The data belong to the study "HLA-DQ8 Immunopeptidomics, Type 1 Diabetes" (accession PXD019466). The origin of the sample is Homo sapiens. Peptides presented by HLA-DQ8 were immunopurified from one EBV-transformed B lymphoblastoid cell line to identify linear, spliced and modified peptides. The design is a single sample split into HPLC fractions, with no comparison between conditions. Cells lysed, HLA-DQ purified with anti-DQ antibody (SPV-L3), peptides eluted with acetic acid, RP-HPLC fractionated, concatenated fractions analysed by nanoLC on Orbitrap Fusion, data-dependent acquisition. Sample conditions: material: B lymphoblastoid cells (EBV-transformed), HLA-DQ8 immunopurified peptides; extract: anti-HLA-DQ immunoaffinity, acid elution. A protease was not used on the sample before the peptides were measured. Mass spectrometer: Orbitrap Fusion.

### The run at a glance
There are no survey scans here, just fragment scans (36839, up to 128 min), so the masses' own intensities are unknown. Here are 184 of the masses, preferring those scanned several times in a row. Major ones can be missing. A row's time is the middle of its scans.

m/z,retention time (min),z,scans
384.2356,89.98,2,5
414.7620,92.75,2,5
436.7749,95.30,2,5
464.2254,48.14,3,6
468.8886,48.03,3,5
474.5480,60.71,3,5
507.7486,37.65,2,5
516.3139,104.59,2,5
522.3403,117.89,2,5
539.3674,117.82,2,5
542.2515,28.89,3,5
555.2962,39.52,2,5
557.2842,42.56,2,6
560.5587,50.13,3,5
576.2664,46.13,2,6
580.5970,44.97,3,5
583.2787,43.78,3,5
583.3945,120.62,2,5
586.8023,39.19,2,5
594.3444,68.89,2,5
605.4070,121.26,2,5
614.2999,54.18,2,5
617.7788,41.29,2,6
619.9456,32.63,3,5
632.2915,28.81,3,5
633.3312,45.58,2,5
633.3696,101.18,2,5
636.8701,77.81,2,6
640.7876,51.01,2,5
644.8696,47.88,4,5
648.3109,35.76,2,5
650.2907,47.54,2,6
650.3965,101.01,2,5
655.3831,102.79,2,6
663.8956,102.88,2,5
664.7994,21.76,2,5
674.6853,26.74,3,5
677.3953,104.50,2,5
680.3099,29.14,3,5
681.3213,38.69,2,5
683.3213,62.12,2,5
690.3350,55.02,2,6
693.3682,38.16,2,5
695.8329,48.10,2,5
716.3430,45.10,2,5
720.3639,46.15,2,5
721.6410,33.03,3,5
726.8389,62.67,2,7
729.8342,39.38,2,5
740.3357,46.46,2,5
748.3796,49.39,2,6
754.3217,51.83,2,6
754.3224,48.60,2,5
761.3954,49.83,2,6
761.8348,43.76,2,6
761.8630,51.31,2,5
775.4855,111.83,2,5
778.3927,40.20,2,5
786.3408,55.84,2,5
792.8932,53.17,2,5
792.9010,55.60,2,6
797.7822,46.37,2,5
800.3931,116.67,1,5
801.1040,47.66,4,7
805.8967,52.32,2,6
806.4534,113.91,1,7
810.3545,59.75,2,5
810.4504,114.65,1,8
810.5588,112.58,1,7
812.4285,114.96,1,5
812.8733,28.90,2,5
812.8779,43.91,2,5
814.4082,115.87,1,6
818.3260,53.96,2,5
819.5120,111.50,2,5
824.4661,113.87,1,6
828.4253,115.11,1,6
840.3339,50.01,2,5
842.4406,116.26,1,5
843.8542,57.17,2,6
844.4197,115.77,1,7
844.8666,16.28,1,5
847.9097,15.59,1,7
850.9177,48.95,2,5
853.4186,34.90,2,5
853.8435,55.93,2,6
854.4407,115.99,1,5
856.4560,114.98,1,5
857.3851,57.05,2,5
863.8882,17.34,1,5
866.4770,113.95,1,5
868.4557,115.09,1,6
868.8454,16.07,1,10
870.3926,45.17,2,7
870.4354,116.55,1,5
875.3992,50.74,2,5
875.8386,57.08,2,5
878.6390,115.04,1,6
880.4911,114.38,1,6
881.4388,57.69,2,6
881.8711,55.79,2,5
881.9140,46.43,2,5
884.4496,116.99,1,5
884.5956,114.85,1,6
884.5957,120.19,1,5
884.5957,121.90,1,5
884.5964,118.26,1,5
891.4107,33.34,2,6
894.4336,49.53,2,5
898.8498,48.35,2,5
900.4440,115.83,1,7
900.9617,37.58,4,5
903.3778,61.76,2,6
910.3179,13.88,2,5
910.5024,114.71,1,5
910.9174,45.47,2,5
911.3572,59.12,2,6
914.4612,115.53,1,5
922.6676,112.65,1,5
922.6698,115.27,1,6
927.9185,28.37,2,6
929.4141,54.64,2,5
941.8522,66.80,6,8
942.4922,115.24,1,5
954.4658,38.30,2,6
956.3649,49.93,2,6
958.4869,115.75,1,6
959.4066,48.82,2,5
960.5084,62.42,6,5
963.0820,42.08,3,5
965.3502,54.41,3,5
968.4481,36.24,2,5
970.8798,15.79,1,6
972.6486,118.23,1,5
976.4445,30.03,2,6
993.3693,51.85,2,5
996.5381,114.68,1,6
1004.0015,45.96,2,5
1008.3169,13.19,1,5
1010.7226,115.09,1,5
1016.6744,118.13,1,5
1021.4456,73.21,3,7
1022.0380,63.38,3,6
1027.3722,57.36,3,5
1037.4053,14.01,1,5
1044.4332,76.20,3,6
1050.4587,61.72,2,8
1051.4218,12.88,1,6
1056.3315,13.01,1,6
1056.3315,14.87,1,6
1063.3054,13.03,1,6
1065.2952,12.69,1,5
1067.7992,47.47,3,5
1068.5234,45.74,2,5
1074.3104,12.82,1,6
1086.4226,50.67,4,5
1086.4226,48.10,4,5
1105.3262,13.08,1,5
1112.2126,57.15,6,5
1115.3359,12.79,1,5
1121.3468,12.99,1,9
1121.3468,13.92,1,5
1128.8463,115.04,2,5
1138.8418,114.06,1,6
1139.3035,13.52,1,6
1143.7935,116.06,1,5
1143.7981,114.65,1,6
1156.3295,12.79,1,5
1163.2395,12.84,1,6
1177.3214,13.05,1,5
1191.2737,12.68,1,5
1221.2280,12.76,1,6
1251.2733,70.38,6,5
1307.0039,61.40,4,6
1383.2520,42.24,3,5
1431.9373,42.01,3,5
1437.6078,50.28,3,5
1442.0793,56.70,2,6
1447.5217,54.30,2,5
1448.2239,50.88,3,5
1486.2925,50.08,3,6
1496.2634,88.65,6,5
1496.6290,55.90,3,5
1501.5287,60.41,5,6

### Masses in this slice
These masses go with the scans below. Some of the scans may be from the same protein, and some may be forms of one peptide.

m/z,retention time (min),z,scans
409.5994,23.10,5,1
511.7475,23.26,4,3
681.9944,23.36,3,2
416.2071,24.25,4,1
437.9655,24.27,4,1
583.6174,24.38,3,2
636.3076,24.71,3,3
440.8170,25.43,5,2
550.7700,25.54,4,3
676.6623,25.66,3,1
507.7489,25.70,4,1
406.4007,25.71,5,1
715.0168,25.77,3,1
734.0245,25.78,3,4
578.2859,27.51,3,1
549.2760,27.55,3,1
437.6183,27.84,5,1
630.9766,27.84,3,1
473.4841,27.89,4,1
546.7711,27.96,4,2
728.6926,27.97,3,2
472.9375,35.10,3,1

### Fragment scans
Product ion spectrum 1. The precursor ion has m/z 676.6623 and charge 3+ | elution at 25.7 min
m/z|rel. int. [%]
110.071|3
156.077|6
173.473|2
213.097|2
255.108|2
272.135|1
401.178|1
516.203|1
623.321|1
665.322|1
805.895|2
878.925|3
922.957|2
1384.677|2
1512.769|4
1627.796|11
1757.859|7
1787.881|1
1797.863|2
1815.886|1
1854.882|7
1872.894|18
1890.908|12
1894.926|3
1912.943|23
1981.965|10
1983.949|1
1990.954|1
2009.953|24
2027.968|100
Fragment ions: 156.08 = y1, 213.10 = y2, 401.18 = y4, 516.20 = y5, 878.93 = y15++, 1912.94 = y16, 272.14 = b2, 1384.68 = b11, 1512.77 = b12, 1627.80 = b13, 1815.89 = b15, 1872.89 = b16, 1894.93 = y16-H2O, 255.11 = b2-NH3, 805.90 = b13-NH3++, 1797.86 = b15-H2O, 1854.88 = b16-H2O, 1787.88 = a15, 2027.97 = p, 110.07 = imm. H
Interpretation: DRPFERTITMHKDSTGH (high, 90%)
Source protein: Syntenin-1 (SDCBP, O00560)

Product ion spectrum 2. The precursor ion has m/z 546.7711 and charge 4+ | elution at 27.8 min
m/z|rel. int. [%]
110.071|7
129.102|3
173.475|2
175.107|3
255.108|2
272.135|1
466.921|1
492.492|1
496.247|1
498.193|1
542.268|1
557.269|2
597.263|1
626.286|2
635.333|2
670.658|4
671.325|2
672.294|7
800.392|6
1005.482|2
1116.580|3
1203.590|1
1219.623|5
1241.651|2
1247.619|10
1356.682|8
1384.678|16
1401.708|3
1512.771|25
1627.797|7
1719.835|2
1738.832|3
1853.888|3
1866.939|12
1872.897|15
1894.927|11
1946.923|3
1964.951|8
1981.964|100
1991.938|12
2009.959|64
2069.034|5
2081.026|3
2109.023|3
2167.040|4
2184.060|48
Relative to scan 1, the neutral mass is about 156.09 Da heavier. The peaks in common include that scan's b2, b11, b12, b13 and b16. Moved by the same mass: scan 1's y4 to 557.27 (y6 here), y5 to 672.29 (y7 here), y16 to 2069.03 (y18 here).
Fragment ions: 175.11 = y2, 557.27 = y6, 672.29 = y7, 800.39 = y8, 2069.03 = y18, 272.14 = b2, 1116.58 = b9, 1247.62 = b10, 1384.68 = b11, 1512.77 = b12, 1627.80 = b13, 1872.90 = b16, 2009.96 = b17, 1005.48 = b17++, 670.66 = b17+++, 2109.02 = b18, 1894.93 = y17-H2O, 255.11 = b2-NH3, 1991.94 = b17-H2O, 1219.62 = a10, 1356.68 = a11, 1981.96 = a17, 2081.03 = a18, 542.27 = p-H2O++++, 2184.06 = p, 110.07 = imm. H
Interpretation: DRPFERTITMHKDSTGHVG (very high, 99%)
Source protein: Syntenin-1 (SDCBP, O00560)

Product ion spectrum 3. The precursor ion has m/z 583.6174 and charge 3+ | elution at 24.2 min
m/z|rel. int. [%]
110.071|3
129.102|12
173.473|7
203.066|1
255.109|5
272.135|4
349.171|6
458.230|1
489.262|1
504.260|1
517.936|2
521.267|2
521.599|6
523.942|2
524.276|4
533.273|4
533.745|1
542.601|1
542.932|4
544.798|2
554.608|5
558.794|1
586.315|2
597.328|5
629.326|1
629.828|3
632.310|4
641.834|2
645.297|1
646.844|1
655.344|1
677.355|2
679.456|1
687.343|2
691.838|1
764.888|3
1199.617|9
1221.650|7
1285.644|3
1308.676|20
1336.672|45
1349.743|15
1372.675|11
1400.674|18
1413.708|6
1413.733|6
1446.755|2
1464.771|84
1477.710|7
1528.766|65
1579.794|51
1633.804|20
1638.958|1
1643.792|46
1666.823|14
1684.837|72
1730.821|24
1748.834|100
Fragment ions: 349.17 = y3, 1477.71 = y12, 1633.80 = y13, 272.14 = b2, 645.30 = b5, 558.79 = b9++, 632.31 = b10++, 1400.67 = b11, 1528.77 = b12, 764.89 = b12++, 1643.79 = b13, 203.07 = y2-H2O, 1413.71 = y12-CH4SO, 255.11 = b2-NH3, 1199.62 = b10-CH4SO, 1336.67 = b11-CH4SO, 691.84 = b11-H2O++, 1464.77 = b12-CH4SO, 1579.79 = b13-CH4SO, 1372.68 = a11, 1748.83 = p, 110.07 = imm. H
Interpretation: DRPFERTITM(+15.99)HKDS (very high, 99%)
Source protein: Syntenin-1 (SDCBP, O00560)

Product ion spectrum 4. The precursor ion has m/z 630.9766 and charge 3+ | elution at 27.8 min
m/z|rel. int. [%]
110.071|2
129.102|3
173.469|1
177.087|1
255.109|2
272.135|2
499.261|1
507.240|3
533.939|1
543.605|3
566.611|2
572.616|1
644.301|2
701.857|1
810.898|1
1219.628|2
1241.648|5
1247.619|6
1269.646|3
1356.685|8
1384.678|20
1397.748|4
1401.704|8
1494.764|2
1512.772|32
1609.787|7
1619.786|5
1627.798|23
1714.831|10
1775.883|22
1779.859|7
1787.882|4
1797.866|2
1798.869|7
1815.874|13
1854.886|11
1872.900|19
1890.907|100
Compared with scan 1, the neutral mass is about 137.06 Da lighter. Shared peaks include scan 1's b2, b11, b12, b13 and b15. Moved by the same mass: that scan's y16 to 1775.88 (y15 here).
Fragment ions: 177.09 = y2, 507.24 = y5, 644.30 = y6, 1619.79 = y14, 1775.88 = y15, 272.14 = b2, 1247.62 = b10, 1384.68 = b11, 1512.77 = b12, 1627.80 = b13, 1714.83 = b14, 1815.87 = b15, 255.11 = b2-NH3, 499.26 = b8-H2O++, 1494.76 = b12-H2O, 1609.79 = b13-H2O, 1797.87 = b15-H2O, 1219.63 = a10, 1356.69 = a11, 1787.88 = a15, 1890.91 = p, 110.07 = imm. H
Interpretation: DRPFERTITMHKDSTG (very high, 99%)
Source protein: Syntenin-1 (SDCBP, O00560)

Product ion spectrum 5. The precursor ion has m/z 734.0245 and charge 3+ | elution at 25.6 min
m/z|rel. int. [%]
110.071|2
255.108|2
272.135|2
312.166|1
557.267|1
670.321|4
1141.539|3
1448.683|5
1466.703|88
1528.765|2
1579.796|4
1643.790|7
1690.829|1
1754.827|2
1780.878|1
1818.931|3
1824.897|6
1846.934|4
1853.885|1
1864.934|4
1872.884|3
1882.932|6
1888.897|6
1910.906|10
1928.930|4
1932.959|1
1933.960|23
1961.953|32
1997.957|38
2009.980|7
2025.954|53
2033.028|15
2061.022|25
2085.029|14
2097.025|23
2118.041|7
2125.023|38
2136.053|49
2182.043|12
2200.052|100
Relative to scan 2, the neutral mass is about 16.00 Da heavier. Shared peaks include that scan's b2 and y6. Shifted by that mass: that scan's b12 to 1528.77, b13 to 1643.79, b16 to 1888.90, b17 to 2025.95, b18 to 2125.02.
Fragment ions: 312.17 = y3, 557.27 = y6, 1928.93 = y17, 2085.03 = y18, 272.14 = b2, 1528.77 = b12, 1643.79 = b13, 1888.90 = b16, 2025.95 = b17, 2125.02 = b18, 1864.93 = y17-CH4SO, 1910.91 = y17-H2O, 255.11 = b2-NH3, 1579.80 = b13-CH4SO, 1824.90 = b16-CH4SO, 1961.95 = b17-CH4SO, 2061.02 = b18-CH4SO, 1997.96 = a17, 2097.03 = a18, 2200.05 = p, 110.07 = imm. H
Interpretation: DRPFERTITM(+15.99)HKDSTGHVG (high, 90%)
Source protein: Syntenin-1 (SDCBP, O00560)

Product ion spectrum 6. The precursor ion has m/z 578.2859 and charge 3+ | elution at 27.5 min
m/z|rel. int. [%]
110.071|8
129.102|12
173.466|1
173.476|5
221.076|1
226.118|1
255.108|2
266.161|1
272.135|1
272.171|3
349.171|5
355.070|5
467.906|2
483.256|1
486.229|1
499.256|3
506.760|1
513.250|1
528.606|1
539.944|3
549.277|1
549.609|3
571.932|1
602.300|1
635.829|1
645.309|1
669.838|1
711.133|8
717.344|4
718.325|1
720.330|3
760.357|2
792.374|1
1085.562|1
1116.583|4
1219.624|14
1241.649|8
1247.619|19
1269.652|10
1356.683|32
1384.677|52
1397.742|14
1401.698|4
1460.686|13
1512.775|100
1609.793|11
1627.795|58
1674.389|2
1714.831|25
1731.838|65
Against scan 3, this peptide measures about 15.99 Da lighter. The peaks in common include scan 3's b2 and y3. Moved by the same mass: that scan's b11 to 1384.68, b12 to 1512.78, b13 to 1627.80.
Fragment ions: 221.08 = y2, 349.17 = y3, 486.23 = y4, 718.33 = y6, 539.94 = y13+++, 272.14 = b2, 1116.58 = b9, 1247.62 = b10, 1384.68 = b11, 1512.78 = b12, 1627.80 = b13, 255.11 = b2-NH3, 1609.79 = b13-H2O, 1219.62 = a10, 1356.68 = a11, 266.16 = internal HK, 110.07 = imm. H
Interpretation: DRPFERTITMHKDS (very high, 99%)
Source protein: Syntenin-1 (SDCBP, O00560)

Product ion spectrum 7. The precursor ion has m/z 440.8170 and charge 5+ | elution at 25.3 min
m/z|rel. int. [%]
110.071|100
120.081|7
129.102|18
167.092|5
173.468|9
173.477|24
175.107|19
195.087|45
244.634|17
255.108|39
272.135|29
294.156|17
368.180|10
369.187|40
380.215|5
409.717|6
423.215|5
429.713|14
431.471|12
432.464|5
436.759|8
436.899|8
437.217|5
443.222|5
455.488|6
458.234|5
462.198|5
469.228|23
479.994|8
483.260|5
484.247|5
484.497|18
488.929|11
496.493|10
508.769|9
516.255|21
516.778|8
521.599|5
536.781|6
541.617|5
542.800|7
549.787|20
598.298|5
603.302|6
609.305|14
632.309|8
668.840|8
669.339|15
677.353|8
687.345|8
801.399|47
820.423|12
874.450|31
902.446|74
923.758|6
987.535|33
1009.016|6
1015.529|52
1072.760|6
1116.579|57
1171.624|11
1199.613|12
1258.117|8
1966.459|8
Compared with scan 2, the neutral mass is about 15.99 Da heavier. The peaks in common include scan 2's b2, b9 and y2.
Fragment ions: 175.11 = y2, 469.23 = y9++, 272.14 = b2, 369.19 = b3, 516.26 = b4, 801.40 = b6, 902.45 = b7, 1015.53 = b8, 1116.58 = b9, 632.31 = b10++, 294.16 = y3-H2O, 255.11 = b2-NH3, 549.79 = b9-H2O++, 1199.61 = b10-CH4SO, 874.45 = a7, 987.54 = a8, 437.22 = p-H2O^5, 167.09 = internal GH-CO, 195.09 = internal GH, 110.07 = imm. H, 120.08 = imm. F
Interpretation: DRPFERTITM(+15.99)HKDSTGHVG (very high, 99%)
Source protein: Syntenin-1 (SDCBP, O00560)

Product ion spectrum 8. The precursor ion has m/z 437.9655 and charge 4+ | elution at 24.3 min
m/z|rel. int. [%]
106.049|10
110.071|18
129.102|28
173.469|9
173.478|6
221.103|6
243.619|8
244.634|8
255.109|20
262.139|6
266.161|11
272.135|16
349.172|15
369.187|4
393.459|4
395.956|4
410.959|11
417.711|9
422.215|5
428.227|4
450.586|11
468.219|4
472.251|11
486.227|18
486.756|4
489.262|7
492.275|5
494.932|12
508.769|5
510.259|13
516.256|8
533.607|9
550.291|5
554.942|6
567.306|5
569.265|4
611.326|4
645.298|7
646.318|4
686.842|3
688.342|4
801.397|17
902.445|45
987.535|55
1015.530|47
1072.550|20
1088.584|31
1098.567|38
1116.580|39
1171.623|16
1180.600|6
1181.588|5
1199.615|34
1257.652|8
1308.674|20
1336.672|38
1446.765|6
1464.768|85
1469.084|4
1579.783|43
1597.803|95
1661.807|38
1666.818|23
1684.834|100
Same neutral mass as scan 3, at another charge and at about the same time. Recurring here: that scan's b2, b5 and y3.
Fragment ions: 106.05 = y1, 349.17 = y3, 486.23 = y4, 243.62 = y4++, 272.14 = b2, 369.19 = b3, 516.26 = b4, 645.30 = b5, 801.40 = b6, 902.45 = b7, 1015.53 = b8, 1116.58 = b9, 510.26 = b12+++, 468.22 = y4-H2O, 569.27 = y5-CH4SO, 255.11 = b2-NH3, 1098.57 = b9-H2O, 1199.62 = b10-CH4SO, 1336.67 = b11-CH4SO, 1464.77 = b12-CH4SO, 987.54 = a8, 1088.58 = a9, 110.07 = imm. H
Interpretation: DRPFERTITM(+15.99)HKDS (very high, 99%)
Source protein: Syntenin-1 (SDCBP, O00560)

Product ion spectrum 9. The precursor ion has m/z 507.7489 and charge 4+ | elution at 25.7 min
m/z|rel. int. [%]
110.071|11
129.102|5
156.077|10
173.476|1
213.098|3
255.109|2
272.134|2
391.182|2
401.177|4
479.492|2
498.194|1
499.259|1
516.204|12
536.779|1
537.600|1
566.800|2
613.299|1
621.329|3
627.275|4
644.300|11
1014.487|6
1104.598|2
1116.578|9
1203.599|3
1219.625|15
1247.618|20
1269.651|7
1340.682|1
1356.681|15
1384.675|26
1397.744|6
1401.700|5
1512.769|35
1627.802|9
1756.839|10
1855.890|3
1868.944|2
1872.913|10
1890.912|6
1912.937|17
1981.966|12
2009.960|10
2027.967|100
The same neutral mass as scan 1, at another charge and at about the same time. Shared peaks include scan 1's b12, b13, b16, y1, y2, y4, y5 and y16.
Fragment ions: 156.08 = y1, 213.10 = y2, 401.18 = y4, 516.20 = y5, 644.30 = y6, 391.18 = y7++, 1756.84 = y15, 1912.94 = y16, 272.13 = b2, 1116.58 = b9, 1247.62 = b10, 1384.68 = b11, 1512.77 = b12, 1627.80 = b13, 1872.91 = b16, 498.19 = y5-H2O, 627.28 = y6-NH3, 255.11 = b2-NH3, 499.26 = b8-H2O++, 1219.63 = a10, 1356.68 = a11, 1014.49 = p++, 2027.97 = p, 110.07 = imm. H
Interpretation: DRPFERTITMHKDSTGH (very high, 99%)
Source protein: Syntenin-1 (SDCBP, O00560)

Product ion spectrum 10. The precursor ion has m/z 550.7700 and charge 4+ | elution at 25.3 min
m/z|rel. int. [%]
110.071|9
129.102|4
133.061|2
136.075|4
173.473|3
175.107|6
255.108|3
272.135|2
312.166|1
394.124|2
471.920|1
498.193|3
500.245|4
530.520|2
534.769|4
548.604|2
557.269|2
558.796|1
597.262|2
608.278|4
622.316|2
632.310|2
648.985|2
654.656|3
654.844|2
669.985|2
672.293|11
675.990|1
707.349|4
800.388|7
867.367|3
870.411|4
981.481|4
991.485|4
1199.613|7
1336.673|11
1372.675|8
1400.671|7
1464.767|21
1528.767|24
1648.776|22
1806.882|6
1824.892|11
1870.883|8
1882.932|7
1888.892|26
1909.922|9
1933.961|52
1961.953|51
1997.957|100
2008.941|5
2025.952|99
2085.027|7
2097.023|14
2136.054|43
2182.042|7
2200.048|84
Same neutral mass as scan 5, in a different charge state and at about the same time. Shared peaks include scan 5's b2, b12, b16, b17, y3, y6 and y18.
Fragment ions: 175.11 = y2, 312.17 = y3, 557.27 = y6, 672.29 = y7, 800.39 = y8, 2085.03 = y18, 272.14 = b2, 558.80 = b9++, 632.31 = b10++, 1400.67 = b11, 1528.77 = b12, 548.60 = b13+++, 1888.89 = b16, 2025.95 = b17, 675.99 = b17+++, 255.11 = b2-NH3, 1199.61 = b10-CH4SO, 1336.67 = b11-CH4SO, 1464.77 = b12-CH4SO, 1824.89 = b16-CH4SO, 1870.88 = b16-H2O, 1961.95 = b17-CH4SO, 2008.94 = b17-NH3, 1372.68 = a11, 1997.96 = a17, 534.77 = p-CH4SO++++, 2200.05 = p, 110.07 = imm. H
Interpretation: DRPFERTITM(+15.99)HKDSTGHVG (very high, 99%)
Source protein: Syntenin-1 (SDCBP, O00560)

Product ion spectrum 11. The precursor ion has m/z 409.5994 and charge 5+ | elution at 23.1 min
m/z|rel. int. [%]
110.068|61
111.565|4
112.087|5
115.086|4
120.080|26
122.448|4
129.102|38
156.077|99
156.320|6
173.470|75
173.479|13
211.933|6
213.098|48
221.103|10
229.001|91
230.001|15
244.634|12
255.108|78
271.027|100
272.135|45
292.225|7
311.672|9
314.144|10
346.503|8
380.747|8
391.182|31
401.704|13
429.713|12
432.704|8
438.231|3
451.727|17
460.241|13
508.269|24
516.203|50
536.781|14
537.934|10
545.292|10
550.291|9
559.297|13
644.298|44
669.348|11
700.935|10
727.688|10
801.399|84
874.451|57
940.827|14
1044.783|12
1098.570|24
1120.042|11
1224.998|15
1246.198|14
Relative to scan 9, this peptide measures about 15.99 Da heavier. The peaks in common include that scan's b2, y1, y2, y5, y6 and y7++.
Fragment ions: 156.08 = y1, 213.10 = y2, 314.14 = y3, 516.20 = y5, 644.30 = y6, 391.18 = y7++, 272.14 = b2, 801.40 = b6, 451.73 = b7++, 508.27 = b8++, 255.11 = b2-NH3, 1098.57 = b9-H2O, 112.09 = imm. R-NH3, 120.08 = imm. F
Interpretation: DRPFERTITM(+15.99)HKDSTGH (very high, 99%)
Source protein: Syntenin-1 (SDCBP, O00560)

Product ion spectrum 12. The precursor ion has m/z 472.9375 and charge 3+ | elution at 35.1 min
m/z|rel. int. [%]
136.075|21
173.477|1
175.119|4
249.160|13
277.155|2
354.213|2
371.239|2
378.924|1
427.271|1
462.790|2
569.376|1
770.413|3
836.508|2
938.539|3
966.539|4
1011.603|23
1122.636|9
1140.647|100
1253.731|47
Fragment ions: 175.12 = y1, 371.24 = y3, 569.38 = y5, 427.27 = y8++, 462.79 = y9++, 1011.60 = y10, 1140.65 = y11, 1253.73 = y12, 277.16 = b2, 354.21 = y3-NH3, 836.51 = y8-NH3, 1122.64 = y11-H2O, 249.16 = a2, 136.08 = imm. Y
Interpretation: YLESAGARVVPVR (very high, 99%)
Source protein: Gamma-glutamyl hydrolase (GGH, Q92820)

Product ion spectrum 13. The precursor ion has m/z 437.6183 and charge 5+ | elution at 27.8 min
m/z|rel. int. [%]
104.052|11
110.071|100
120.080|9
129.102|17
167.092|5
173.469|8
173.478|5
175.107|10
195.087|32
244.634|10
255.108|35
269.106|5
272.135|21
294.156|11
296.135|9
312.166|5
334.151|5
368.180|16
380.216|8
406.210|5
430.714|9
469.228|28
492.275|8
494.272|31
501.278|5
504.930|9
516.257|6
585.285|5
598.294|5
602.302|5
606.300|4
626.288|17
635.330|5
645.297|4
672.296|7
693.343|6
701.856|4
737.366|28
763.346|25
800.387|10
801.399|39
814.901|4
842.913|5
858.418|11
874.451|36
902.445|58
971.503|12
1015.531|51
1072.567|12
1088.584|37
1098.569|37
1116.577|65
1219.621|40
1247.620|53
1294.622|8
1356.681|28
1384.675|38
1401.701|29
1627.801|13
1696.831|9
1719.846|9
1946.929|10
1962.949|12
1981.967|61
The same neutral mass as scan 2, in a different charge state and at about the same time. The peaks in common include that scan's b2, b9, b10, b11, b13, y2, y7 and y8.
Fragment ions: 175.11 = y2, 312.17 = y3, 672.30 = y7, 800.39 = y8, 469.23 = y9++, 272.14 = b2, 516.26 = b4, 645.30 = b5, 801.40 = b6, 902.45 = b7, 1015.53 = b8, 1116.58 = b9, 1247.62 = b10, 1384.68 = b11, 504.93 = b12+++, 1627.80 = b13, 294.16 = y3-H2O, 255.11 = b2-NH3, 1098.57 = b9-H2O, 1696.83 = b14-H2O, 874.45 = a7, 1088.58 = a9, 1219.62 = a10, 1356.68 = a11, 167.09 = internal GH-CO, 195.09 = internal GH, 269.11 = internal MH, 296.14 = internal TGH, 104.05 = imm. M, 110.07 = imm. H, 120.08 = imm. F
Interpretation: DRPFERTITMHKDSTGHVG (very high, 99%)
Source protein: Syntenin-1 (SDCBP, O00560)

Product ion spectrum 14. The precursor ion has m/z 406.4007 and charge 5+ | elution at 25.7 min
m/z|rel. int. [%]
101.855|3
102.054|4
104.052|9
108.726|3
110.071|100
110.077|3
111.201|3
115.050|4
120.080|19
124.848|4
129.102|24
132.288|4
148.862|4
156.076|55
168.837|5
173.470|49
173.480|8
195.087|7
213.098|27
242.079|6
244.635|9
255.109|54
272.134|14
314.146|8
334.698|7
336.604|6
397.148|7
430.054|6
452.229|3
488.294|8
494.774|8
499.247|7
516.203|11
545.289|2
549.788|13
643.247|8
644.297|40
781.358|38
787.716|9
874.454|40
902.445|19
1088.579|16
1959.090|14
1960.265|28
The same neutral mass as scan 9, at another charge and at about the same time. Recurring here: that scan's b2, y1, y2, y5 and y6.
Fragment ions: 156.08 = y1, 213.10 = y2, 314.15 = y3, 516.20 = y5, 644.30 = y6, 781.36 = y7, 272.13 = b2, 902.45 = b7, 195.09 = y2-H2O, 255.11 = b2-NH3, 549.79 = b9-H2O++, 874.45 = a7, 102.05 = imm. E, 104.05 = imm. M, 110.07 = imm. H, 120.08 = imm. F
Interpretation: DRPFERTITMHKDSTGH (very high, 99%)
Source protein: Syntenin-1 (SDCBP, O00560)

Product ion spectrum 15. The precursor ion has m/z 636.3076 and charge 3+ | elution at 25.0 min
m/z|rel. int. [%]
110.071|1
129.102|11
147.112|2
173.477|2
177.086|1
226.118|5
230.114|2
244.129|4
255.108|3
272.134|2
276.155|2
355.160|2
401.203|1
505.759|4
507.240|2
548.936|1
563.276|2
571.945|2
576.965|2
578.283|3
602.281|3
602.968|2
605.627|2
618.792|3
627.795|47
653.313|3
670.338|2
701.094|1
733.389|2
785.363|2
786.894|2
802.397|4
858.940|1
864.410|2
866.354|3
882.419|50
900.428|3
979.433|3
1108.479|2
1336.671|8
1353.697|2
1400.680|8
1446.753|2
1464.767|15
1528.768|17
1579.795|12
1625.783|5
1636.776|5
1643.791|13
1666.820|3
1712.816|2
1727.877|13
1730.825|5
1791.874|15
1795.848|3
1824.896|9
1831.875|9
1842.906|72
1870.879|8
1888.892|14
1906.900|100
Relative to scan 4, this peptide measures about 15.99 Da heavier. The peaks in common include scan 4's b2, y2 and y5. Moved by the same mass: scan 4's b11 to 1400.68, b12 to 1528.77, b13 to 1643.79, b14 to 1730.83, b15 to 1831.88.
Fragment ions: 177.09 = y2, 507.24 = y5, 1791.87 = y15, 272.13 = b2, 401.20 = b6++, 1400.68 = b11, 1528.77 = b12, 1643.79 = b13, 1730.83 = b14, 1831.88 = b15, 1727.88 = y15-CH4SO, 255.11 = b2-NH3, 1336.67 = b11-CH4SO, 1464.77 = b12-CH4SO, 1579.80 = b13-CH4SO, 1625.78 = b13-H2O, 1666.82 = b14-CH4SO, 1712.82 = b14-H2O, 1906.90 = p, 110.07 = imm. H
Interpretation: DRPFERTITM(+15.99)HKDSTG (very high, 99%)
Source protein: Syntenin-1 (SDCBP, O00560)

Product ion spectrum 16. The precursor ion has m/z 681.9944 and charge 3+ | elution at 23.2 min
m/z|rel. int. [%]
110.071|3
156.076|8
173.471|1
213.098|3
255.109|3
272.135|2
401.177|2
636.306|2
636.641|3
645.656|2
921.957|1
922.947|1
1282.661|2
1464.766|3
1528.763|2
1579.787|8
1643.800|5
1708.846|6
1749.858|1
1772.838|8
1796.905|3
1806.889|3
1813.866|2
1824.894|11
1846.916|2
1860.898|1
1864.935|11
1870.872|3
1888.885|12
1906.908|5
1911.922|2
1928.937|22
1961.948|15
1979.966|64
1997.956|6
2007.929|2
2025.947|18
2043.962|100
The same neutral mass as scan 11, in a different charge state and at about the same time. Shared peaks include scan 11's b2, y1 and y2.
Fragment ions: 156.08 = y1, 213.10 = y2, 401.18 = y4, 1772.84 = y15, 1928.94 = y16, 272.14 = b2, 1528.76 = b12, 1643.80 = b13, 1888.89 = b16, 1708.85 = y15-CH4SO, 1864.94 = y16-CH4SO, 1911.92 = y16-NH3, 255.11 = b2-NH3, 1464.77 = b12-CH4SO, 1579.79 = b13-CH4SO, 1813.87 = b15-H2O, 1824.89 = b16-CH4SO, 1870.87 = b16-H2O, 1860.90 = a16, 2043.96 = p, 110.07 = imm. H
Interpretation: DRPFERTITM(+15.99)HKDSTGH (high, 90%)
Source protein: Syntenin-1 (SDCBP, O00560)

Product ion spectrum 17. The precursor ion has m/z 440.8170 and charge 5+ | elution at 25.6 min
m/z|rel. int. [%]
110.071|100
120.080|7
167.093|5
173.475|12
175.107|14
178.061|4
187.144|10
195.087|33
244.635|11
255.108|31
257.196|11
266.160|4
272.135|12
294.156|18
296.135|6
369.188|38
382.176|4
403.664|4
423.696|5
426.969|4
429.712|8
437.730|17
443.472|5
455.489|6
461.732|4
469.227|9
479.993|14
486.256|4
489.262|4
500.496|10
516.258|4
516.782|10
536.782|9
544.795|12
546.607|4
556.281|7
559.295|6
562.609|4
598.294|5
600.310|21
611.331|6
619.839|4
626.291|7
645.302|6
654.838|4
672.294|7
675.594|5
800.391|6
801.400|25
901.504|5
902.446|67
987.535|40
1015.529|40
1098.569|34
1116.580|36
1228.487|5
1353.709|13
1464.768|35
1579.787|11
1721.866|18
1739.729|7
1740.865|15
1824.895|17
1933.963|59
The same precursor as scan 7 and at about the same time. Recurring here: scan 7's b3, b4, b6, b7, b8, b9, y2 and y9++.
Fragment ions: 175.11 = y2, 672.29 = y7, 800.39 = y8, 469.23 = y9++, 272.14 = b2, 369.19 = b3, 516.26 = b4, 645.30 = b5, 801.40 = b6, 902.45 = b7, 1015.53 = b8, 1116.58 = b9, 294.16 = y3-H2O, 255.11 = b2-NH3, 1098.57 = b9-H2O, 1464.77 = b12-CH4SO, 1579.79 = b13-CH4SO, 1824.90 = b16-CH4SO, 987.54 = a8, 167.09 = internal GH-CO, 195.09 = internal GH, 266.16 = internal HK, 296.14 = internal TGH, 110.07 = imm. H, 120.08 = imm. F
Interpretation: DRPFERTITM(+15.99)HKDSTGHVG (very high, 99%)
Source protein: Syntenin-1 (SDCBP, O00560)

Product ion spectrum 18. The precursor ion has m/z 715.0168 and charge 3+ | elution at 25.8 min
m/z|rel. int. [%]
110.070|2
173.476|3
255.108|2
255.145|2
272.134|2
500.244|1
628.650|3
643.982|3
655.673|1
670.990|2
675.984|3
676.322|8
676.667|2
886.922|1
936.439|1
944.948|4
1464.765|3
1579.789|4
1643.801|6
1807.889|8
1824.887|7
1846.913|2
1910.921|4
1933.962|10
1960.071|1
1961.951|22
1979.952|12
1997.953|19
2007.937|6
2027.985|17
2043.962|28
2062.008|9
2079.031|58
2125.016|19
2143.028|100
Against scan 10, this peptide measures about 57.02 Da lighter. The peaks in common include scan 10's b2. Moved by the same mass: that scan's y3 to 255.15 (y2 here), y6 to 500.24 (y5 here), y18 to 2027.99 (y17 here).
Fragment ions: 255.15 = y2, 500.24 = y5, 936.44 = y16++, 2027.99 = y17, 676.67 = y17+++, 272.13 = b2, 1643.80 = b13, 944.95 = b16++, 1807.89 = y16-CH4SO, 255.11 = b2-NH3, 1464.77 = b12-CH4SO, 1579.79 = b13-CH4SO, 1824.89 = b16-CH4SO, 1961.95 = b17-CH4SO, 2007.94 = b17-H2O, 2143.03 = p, 110.07 = imm. H
Interpretation: DRPFERTITM(+15.99)HKDSTGHV (low, 60%)
Source protein: Syntenin-1 (SDCBP, O00560), if the peptide is right

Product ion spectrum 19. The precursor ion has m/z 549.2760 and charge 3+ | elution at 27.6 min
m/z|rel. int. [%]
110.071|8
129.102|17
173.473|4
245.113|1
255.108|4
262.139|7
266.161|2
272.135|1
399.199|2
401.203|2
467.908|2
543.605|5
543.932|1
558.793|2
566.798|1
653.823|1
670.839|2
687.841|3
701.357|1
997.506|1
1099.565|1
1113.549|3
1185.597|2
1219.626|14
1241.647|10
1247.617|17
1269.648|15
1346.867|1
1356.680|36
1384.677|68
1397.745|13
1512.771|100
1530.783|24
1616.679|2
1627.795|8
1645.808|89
Compared with scan 6, the neutral mass is about 87.03 Da lighter. Shared peaks include scan 6's b2, b10, b11 and b12. Shifted by that mass: scan 6's y3 to 262.14 (y2 here), y4 to 399.20 (y3 here).
Fragment ions: 262.14 = y2, 399.20 = y3, 687.84 = y11++, 1530.78 = y12, 272.14 = b2, 401.20 = b6++, 558.79 = b9++, 1247.62 = b10, 1384.68 = b11, 1512.77 = b12, 245.11 = y2-NH3, 1356.68 = y11-H2O, 255.11 = b2-NH3, 1219.63 = a10, 543.61 = p-NH3+++, 1645.81 = p, 266.16 = internal HK, 110.07 = imm. H
Interpretation: DRPFERTITMHKD (very high, 99%)
Source protein: Syntenin-1 (SDCBP, O00560)

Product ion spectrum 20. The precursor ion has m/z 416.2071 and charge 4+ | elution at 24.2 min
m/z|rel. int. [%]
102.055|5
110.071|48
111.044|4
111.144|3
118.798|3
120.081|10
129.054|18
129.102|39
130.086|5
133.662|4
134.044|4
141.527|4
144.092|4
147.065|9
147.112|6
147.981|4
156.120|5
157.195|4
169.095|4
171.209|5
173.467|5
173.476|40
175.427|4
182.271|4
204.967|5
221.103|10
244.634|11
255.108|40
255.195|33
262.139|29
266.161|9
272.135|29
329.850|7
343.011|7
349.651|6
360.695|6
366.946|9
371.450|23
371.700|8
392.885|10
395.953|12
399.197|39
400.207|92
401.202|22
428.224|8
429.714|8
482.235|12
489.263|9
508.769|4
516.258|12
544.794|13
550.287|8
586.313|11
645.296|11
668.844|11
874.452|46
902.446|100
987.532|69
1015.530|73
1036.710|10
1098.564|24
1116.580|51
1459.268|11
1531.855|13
Against scan 19, the neutral mass is about 15.99 Da heavier. Recurring here: scan 19's b2, b6++, y2 and y3.
Fragment ions: 134.04 = y1, 262.14 = y2, 399.20 = y3, 272.14 = b2, 516.26 = b4, 645.30 = b5, 401.20 = b6++, 902.45 = b7, 1015.53 = b8, 1116.58 = b9, 482.24 = y4-CH4SO, 255.11 = b2-NH3, 1098.56 = b9-H2O, 874.45 = a7, 987.53 = a8, 400.21 = p-CH4SO++++, 266.16 = internal HK, 102.06 = imm. E, 110.07 = imm. H, 120.08 = imm. F
Interpretation: DRPFERTITM(+15.99)HKD (very high, 99%)
Source protein: Syntenin-1 (SDCBP, O00560)

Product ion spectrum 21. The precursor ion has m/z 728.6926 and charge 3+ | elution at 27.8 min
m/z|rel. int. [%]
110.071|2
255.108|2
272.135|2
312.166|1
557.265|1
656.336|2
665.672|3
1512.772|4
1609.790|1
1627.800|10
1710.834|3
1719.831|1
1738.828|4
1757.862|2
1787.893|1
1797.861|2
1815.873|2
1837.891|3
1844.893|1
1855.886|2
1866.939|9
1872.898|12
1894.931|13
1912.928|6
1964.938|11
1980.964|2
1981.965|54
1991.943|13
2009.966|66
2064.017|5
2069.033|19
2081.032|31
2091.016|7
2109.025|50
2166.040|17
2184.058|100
Same neutral mass as scan 2, in a different charge state and at about the same time. The peaks in common include scan 2's b2, b12, b13, b16, b17, b18, y6 and y18.
Fragment ions: 312.17 = y3, 557.27 = y6, 1912.93 = y17, 2069.03 = y18, 272.14 = b2, 1512.77 = b12, 1627.80 = b13, 1815.87 = b15, 1872.90 = b16, 2009.97 = b17, 2109.03 = b18, 1894.93 = y17-H2O, 255.11 = b2-NH3, 1609.79 = b13-H2O, 1797.86 = b15-H2O, 1855.89 = b16-NH3, 1991.94 = b17-H2O, 2091.02 = b18-H2O, 1787.89 = a15, 1844.89 = a16, 1981.97 = a17, 2081.03 = a18, 2184.06 = p, 110.07 = imm. H
Interpretation: DRPFERTITMHKDSTGHVG (high, 90%)
Source protein: Syntenin-1 (SDCBP, O00560)

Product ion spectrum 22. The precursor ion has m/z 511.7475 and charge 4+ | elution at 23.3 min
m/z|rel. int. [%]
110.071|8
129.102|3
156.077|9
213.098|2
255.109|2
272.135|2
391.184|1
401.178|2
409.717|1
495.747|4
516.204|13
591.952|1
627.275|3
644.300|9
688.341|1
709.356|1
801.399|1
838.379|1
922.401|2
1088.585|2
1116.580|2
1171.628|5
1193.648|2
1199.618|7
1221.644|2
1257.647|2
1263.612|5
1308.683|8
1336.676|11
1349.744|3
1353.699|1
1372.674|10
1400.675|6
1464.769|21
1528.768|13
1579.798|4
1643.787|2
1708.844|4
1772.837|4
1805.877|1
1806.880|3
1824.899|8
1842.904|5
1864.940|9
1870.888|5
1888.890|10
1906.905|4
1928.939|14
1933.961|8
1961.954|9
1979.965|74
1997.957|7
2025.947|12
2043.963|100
The same neutral mass as scan 11, at another charge and at about the same time. Shared peaks include scan 11's b2, b6, y1, y2, y5, y6 and y7++.
Fragment ions: 156.08 = y1, 213.10 = y2, 401.18 = y4, 516.20 = y5, 644.30 = y6, 391.18 = y7++, 1772.84 = y15, 1928.94 = y16, 272.14 = b2, 801.40 = b6, 1116.58 = b9, 1263.61 = b10, 1400.68 = b11, 1528.77 = b12, 1643.79 = b13, 1888.89 = b16, 627.28 = y6-NH3, 1708.84 = y15-CH4SO, 1864.94 = y16-CH4SO, 255.11 = b2-NH3, 1199.62 = b10-CH4SO, 1336.68 = b11-CH4SO, 1464.77 = b12-CH4SO, 1579.80 = b13-CH4SO, 1824.90 = b16-CH4SO, 1870.89 = b16-H2O, 1088.59 = a9, 1372.67 = a11, 495.75 = p-CH4SO++++, 2043.96 = p, 110.07 = imm. H
Interpretation: DRPFERTITM(+15.99)HKDSTGH (very high, 99%)
Source protein: Syntenin-1 (SDCBP, O00560)

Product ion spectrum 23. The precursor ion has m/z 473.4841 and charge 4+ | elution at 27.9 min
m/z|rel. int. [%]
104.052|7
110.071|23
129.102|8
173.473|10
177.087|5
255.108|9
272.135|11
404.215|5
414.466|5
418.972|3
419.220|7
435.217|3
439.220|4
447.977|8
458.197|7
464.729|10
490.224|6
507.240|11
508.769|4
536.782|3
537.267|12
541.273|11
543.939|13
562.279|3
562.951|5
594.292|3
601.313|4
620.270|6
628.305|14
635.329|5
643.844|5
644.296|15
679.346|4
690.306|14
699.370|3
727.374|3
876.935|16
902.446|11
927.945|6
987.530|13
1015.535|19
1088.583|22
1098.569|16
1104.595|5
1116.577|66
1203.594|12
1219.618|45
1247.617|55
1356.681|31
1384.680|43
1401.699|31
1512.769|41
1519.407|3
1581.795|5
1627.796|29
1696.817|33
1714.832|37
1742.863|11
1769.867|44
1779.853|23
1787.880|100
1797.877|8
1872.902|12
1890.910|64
The same neutral mass as scan 4, in a different charge state and at about the same time. The peaks in common include scan 4's b10, b11, b12, b13, b14, y2, y5 and y6.
Fragment ions: 177.09 = y2, 507.24 = y5, 644.30 = y6, 272.14 = b2, 902.45 = b7, 1015.54 = b8, 1116.58 = b9, 1247.62 = b10, 1384.68 = b11, 1512.77 = b12, 1627.80 = b13, 1714.83 = b14, 255.11 = b2-NH3, 1098.57 = b9-H2O, 1696.82 = b14-H2O, 1797.88 = b15-H2O, 987.53 = a8, 1088.58 = a9, 1219.62 = a10, 1356.68 = a11, 1890.91 = p, 104.05 = imm. M, 110.07 = imm. H
Interpretation: DRPFERTITMHKDSTG (very high, 99%)
Source protein: Syntenin-1 (SDCBP, O00560)

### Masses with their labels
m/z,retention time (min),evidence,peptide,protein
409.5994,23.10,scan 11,DRPFERTITM(+15.99)HKDSTGH,SDCBP
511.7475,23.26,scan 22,DRPFERTITM(+15.99)HKDSTGH,SDCBP
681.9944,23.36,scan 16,DRPFERTITM(+15.99)HKDSTGH,SDCBP
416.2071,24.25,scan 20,DRPFERTITM(+15.99)HKD,SDCBP
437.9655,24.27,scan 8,DRPFERTITM(+15.99)HKDS,SDCBP
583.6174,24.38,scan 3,DRPFERTITM(+15.99)HKDS,SDCBP
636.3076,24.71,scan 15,DRPFERTITM(+15.99)HKDSTG,SDCBP
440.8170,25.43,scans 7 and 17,DRPFERTITM(+15.99)HKDSTGHVG,SDCBP
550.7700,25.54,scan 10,DRPFERTITM(+15.99)HKDSTGHVG,SDCBP
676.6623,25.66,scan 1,DRPFERTITMHKDSTGH,SDCBP
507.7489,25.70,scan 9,DRPFERTITMHKDSTGH,SDCBP
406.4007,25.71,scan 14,DRPFERTITMHKDSTGH,SDCBP
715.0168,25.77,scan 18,DRPFERTITM(+15.99)HKDSTGHV (uncertain),"SDCBP, if the peptide is right"
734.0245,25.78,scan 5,DRPFERTITM(+15.99)HKDSTGHVG,SDCBP
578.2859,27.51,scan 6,DRPFERTITMHKDS,SDCBP
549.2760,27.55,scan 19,DRPFERTITMHKD,SDCBP
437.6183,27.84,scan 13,DRPFERTITMHKDSTGHVG,SDCBP
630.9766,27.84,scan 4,DRPFERTITMHKDSTG,SDCBP
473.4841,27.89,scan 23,DRPFERTITMHKDSTG,SDCBP
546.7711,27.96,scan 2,DRPFERTITMHKDSTGHVG,SDCBP
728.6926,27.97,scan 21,DRPFERTITMHKDSTGHVG,SDCBP
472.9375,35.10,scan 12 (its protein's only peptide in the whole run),YLESAGARVVPVR,GGH (rests on one peptide)

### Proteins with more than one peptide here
- Scans 1, 2, 3, 4, 5, 6, 7, 8, 9, 10, 11, 13, 14, 15, 16, 17, 19, 20, 21, 22 and 23: 5 peptides of Syntenin-1 (SDCBP, O00560). These scans cover residues 192-210 of its 298 residues. Scan 18 may belong here too.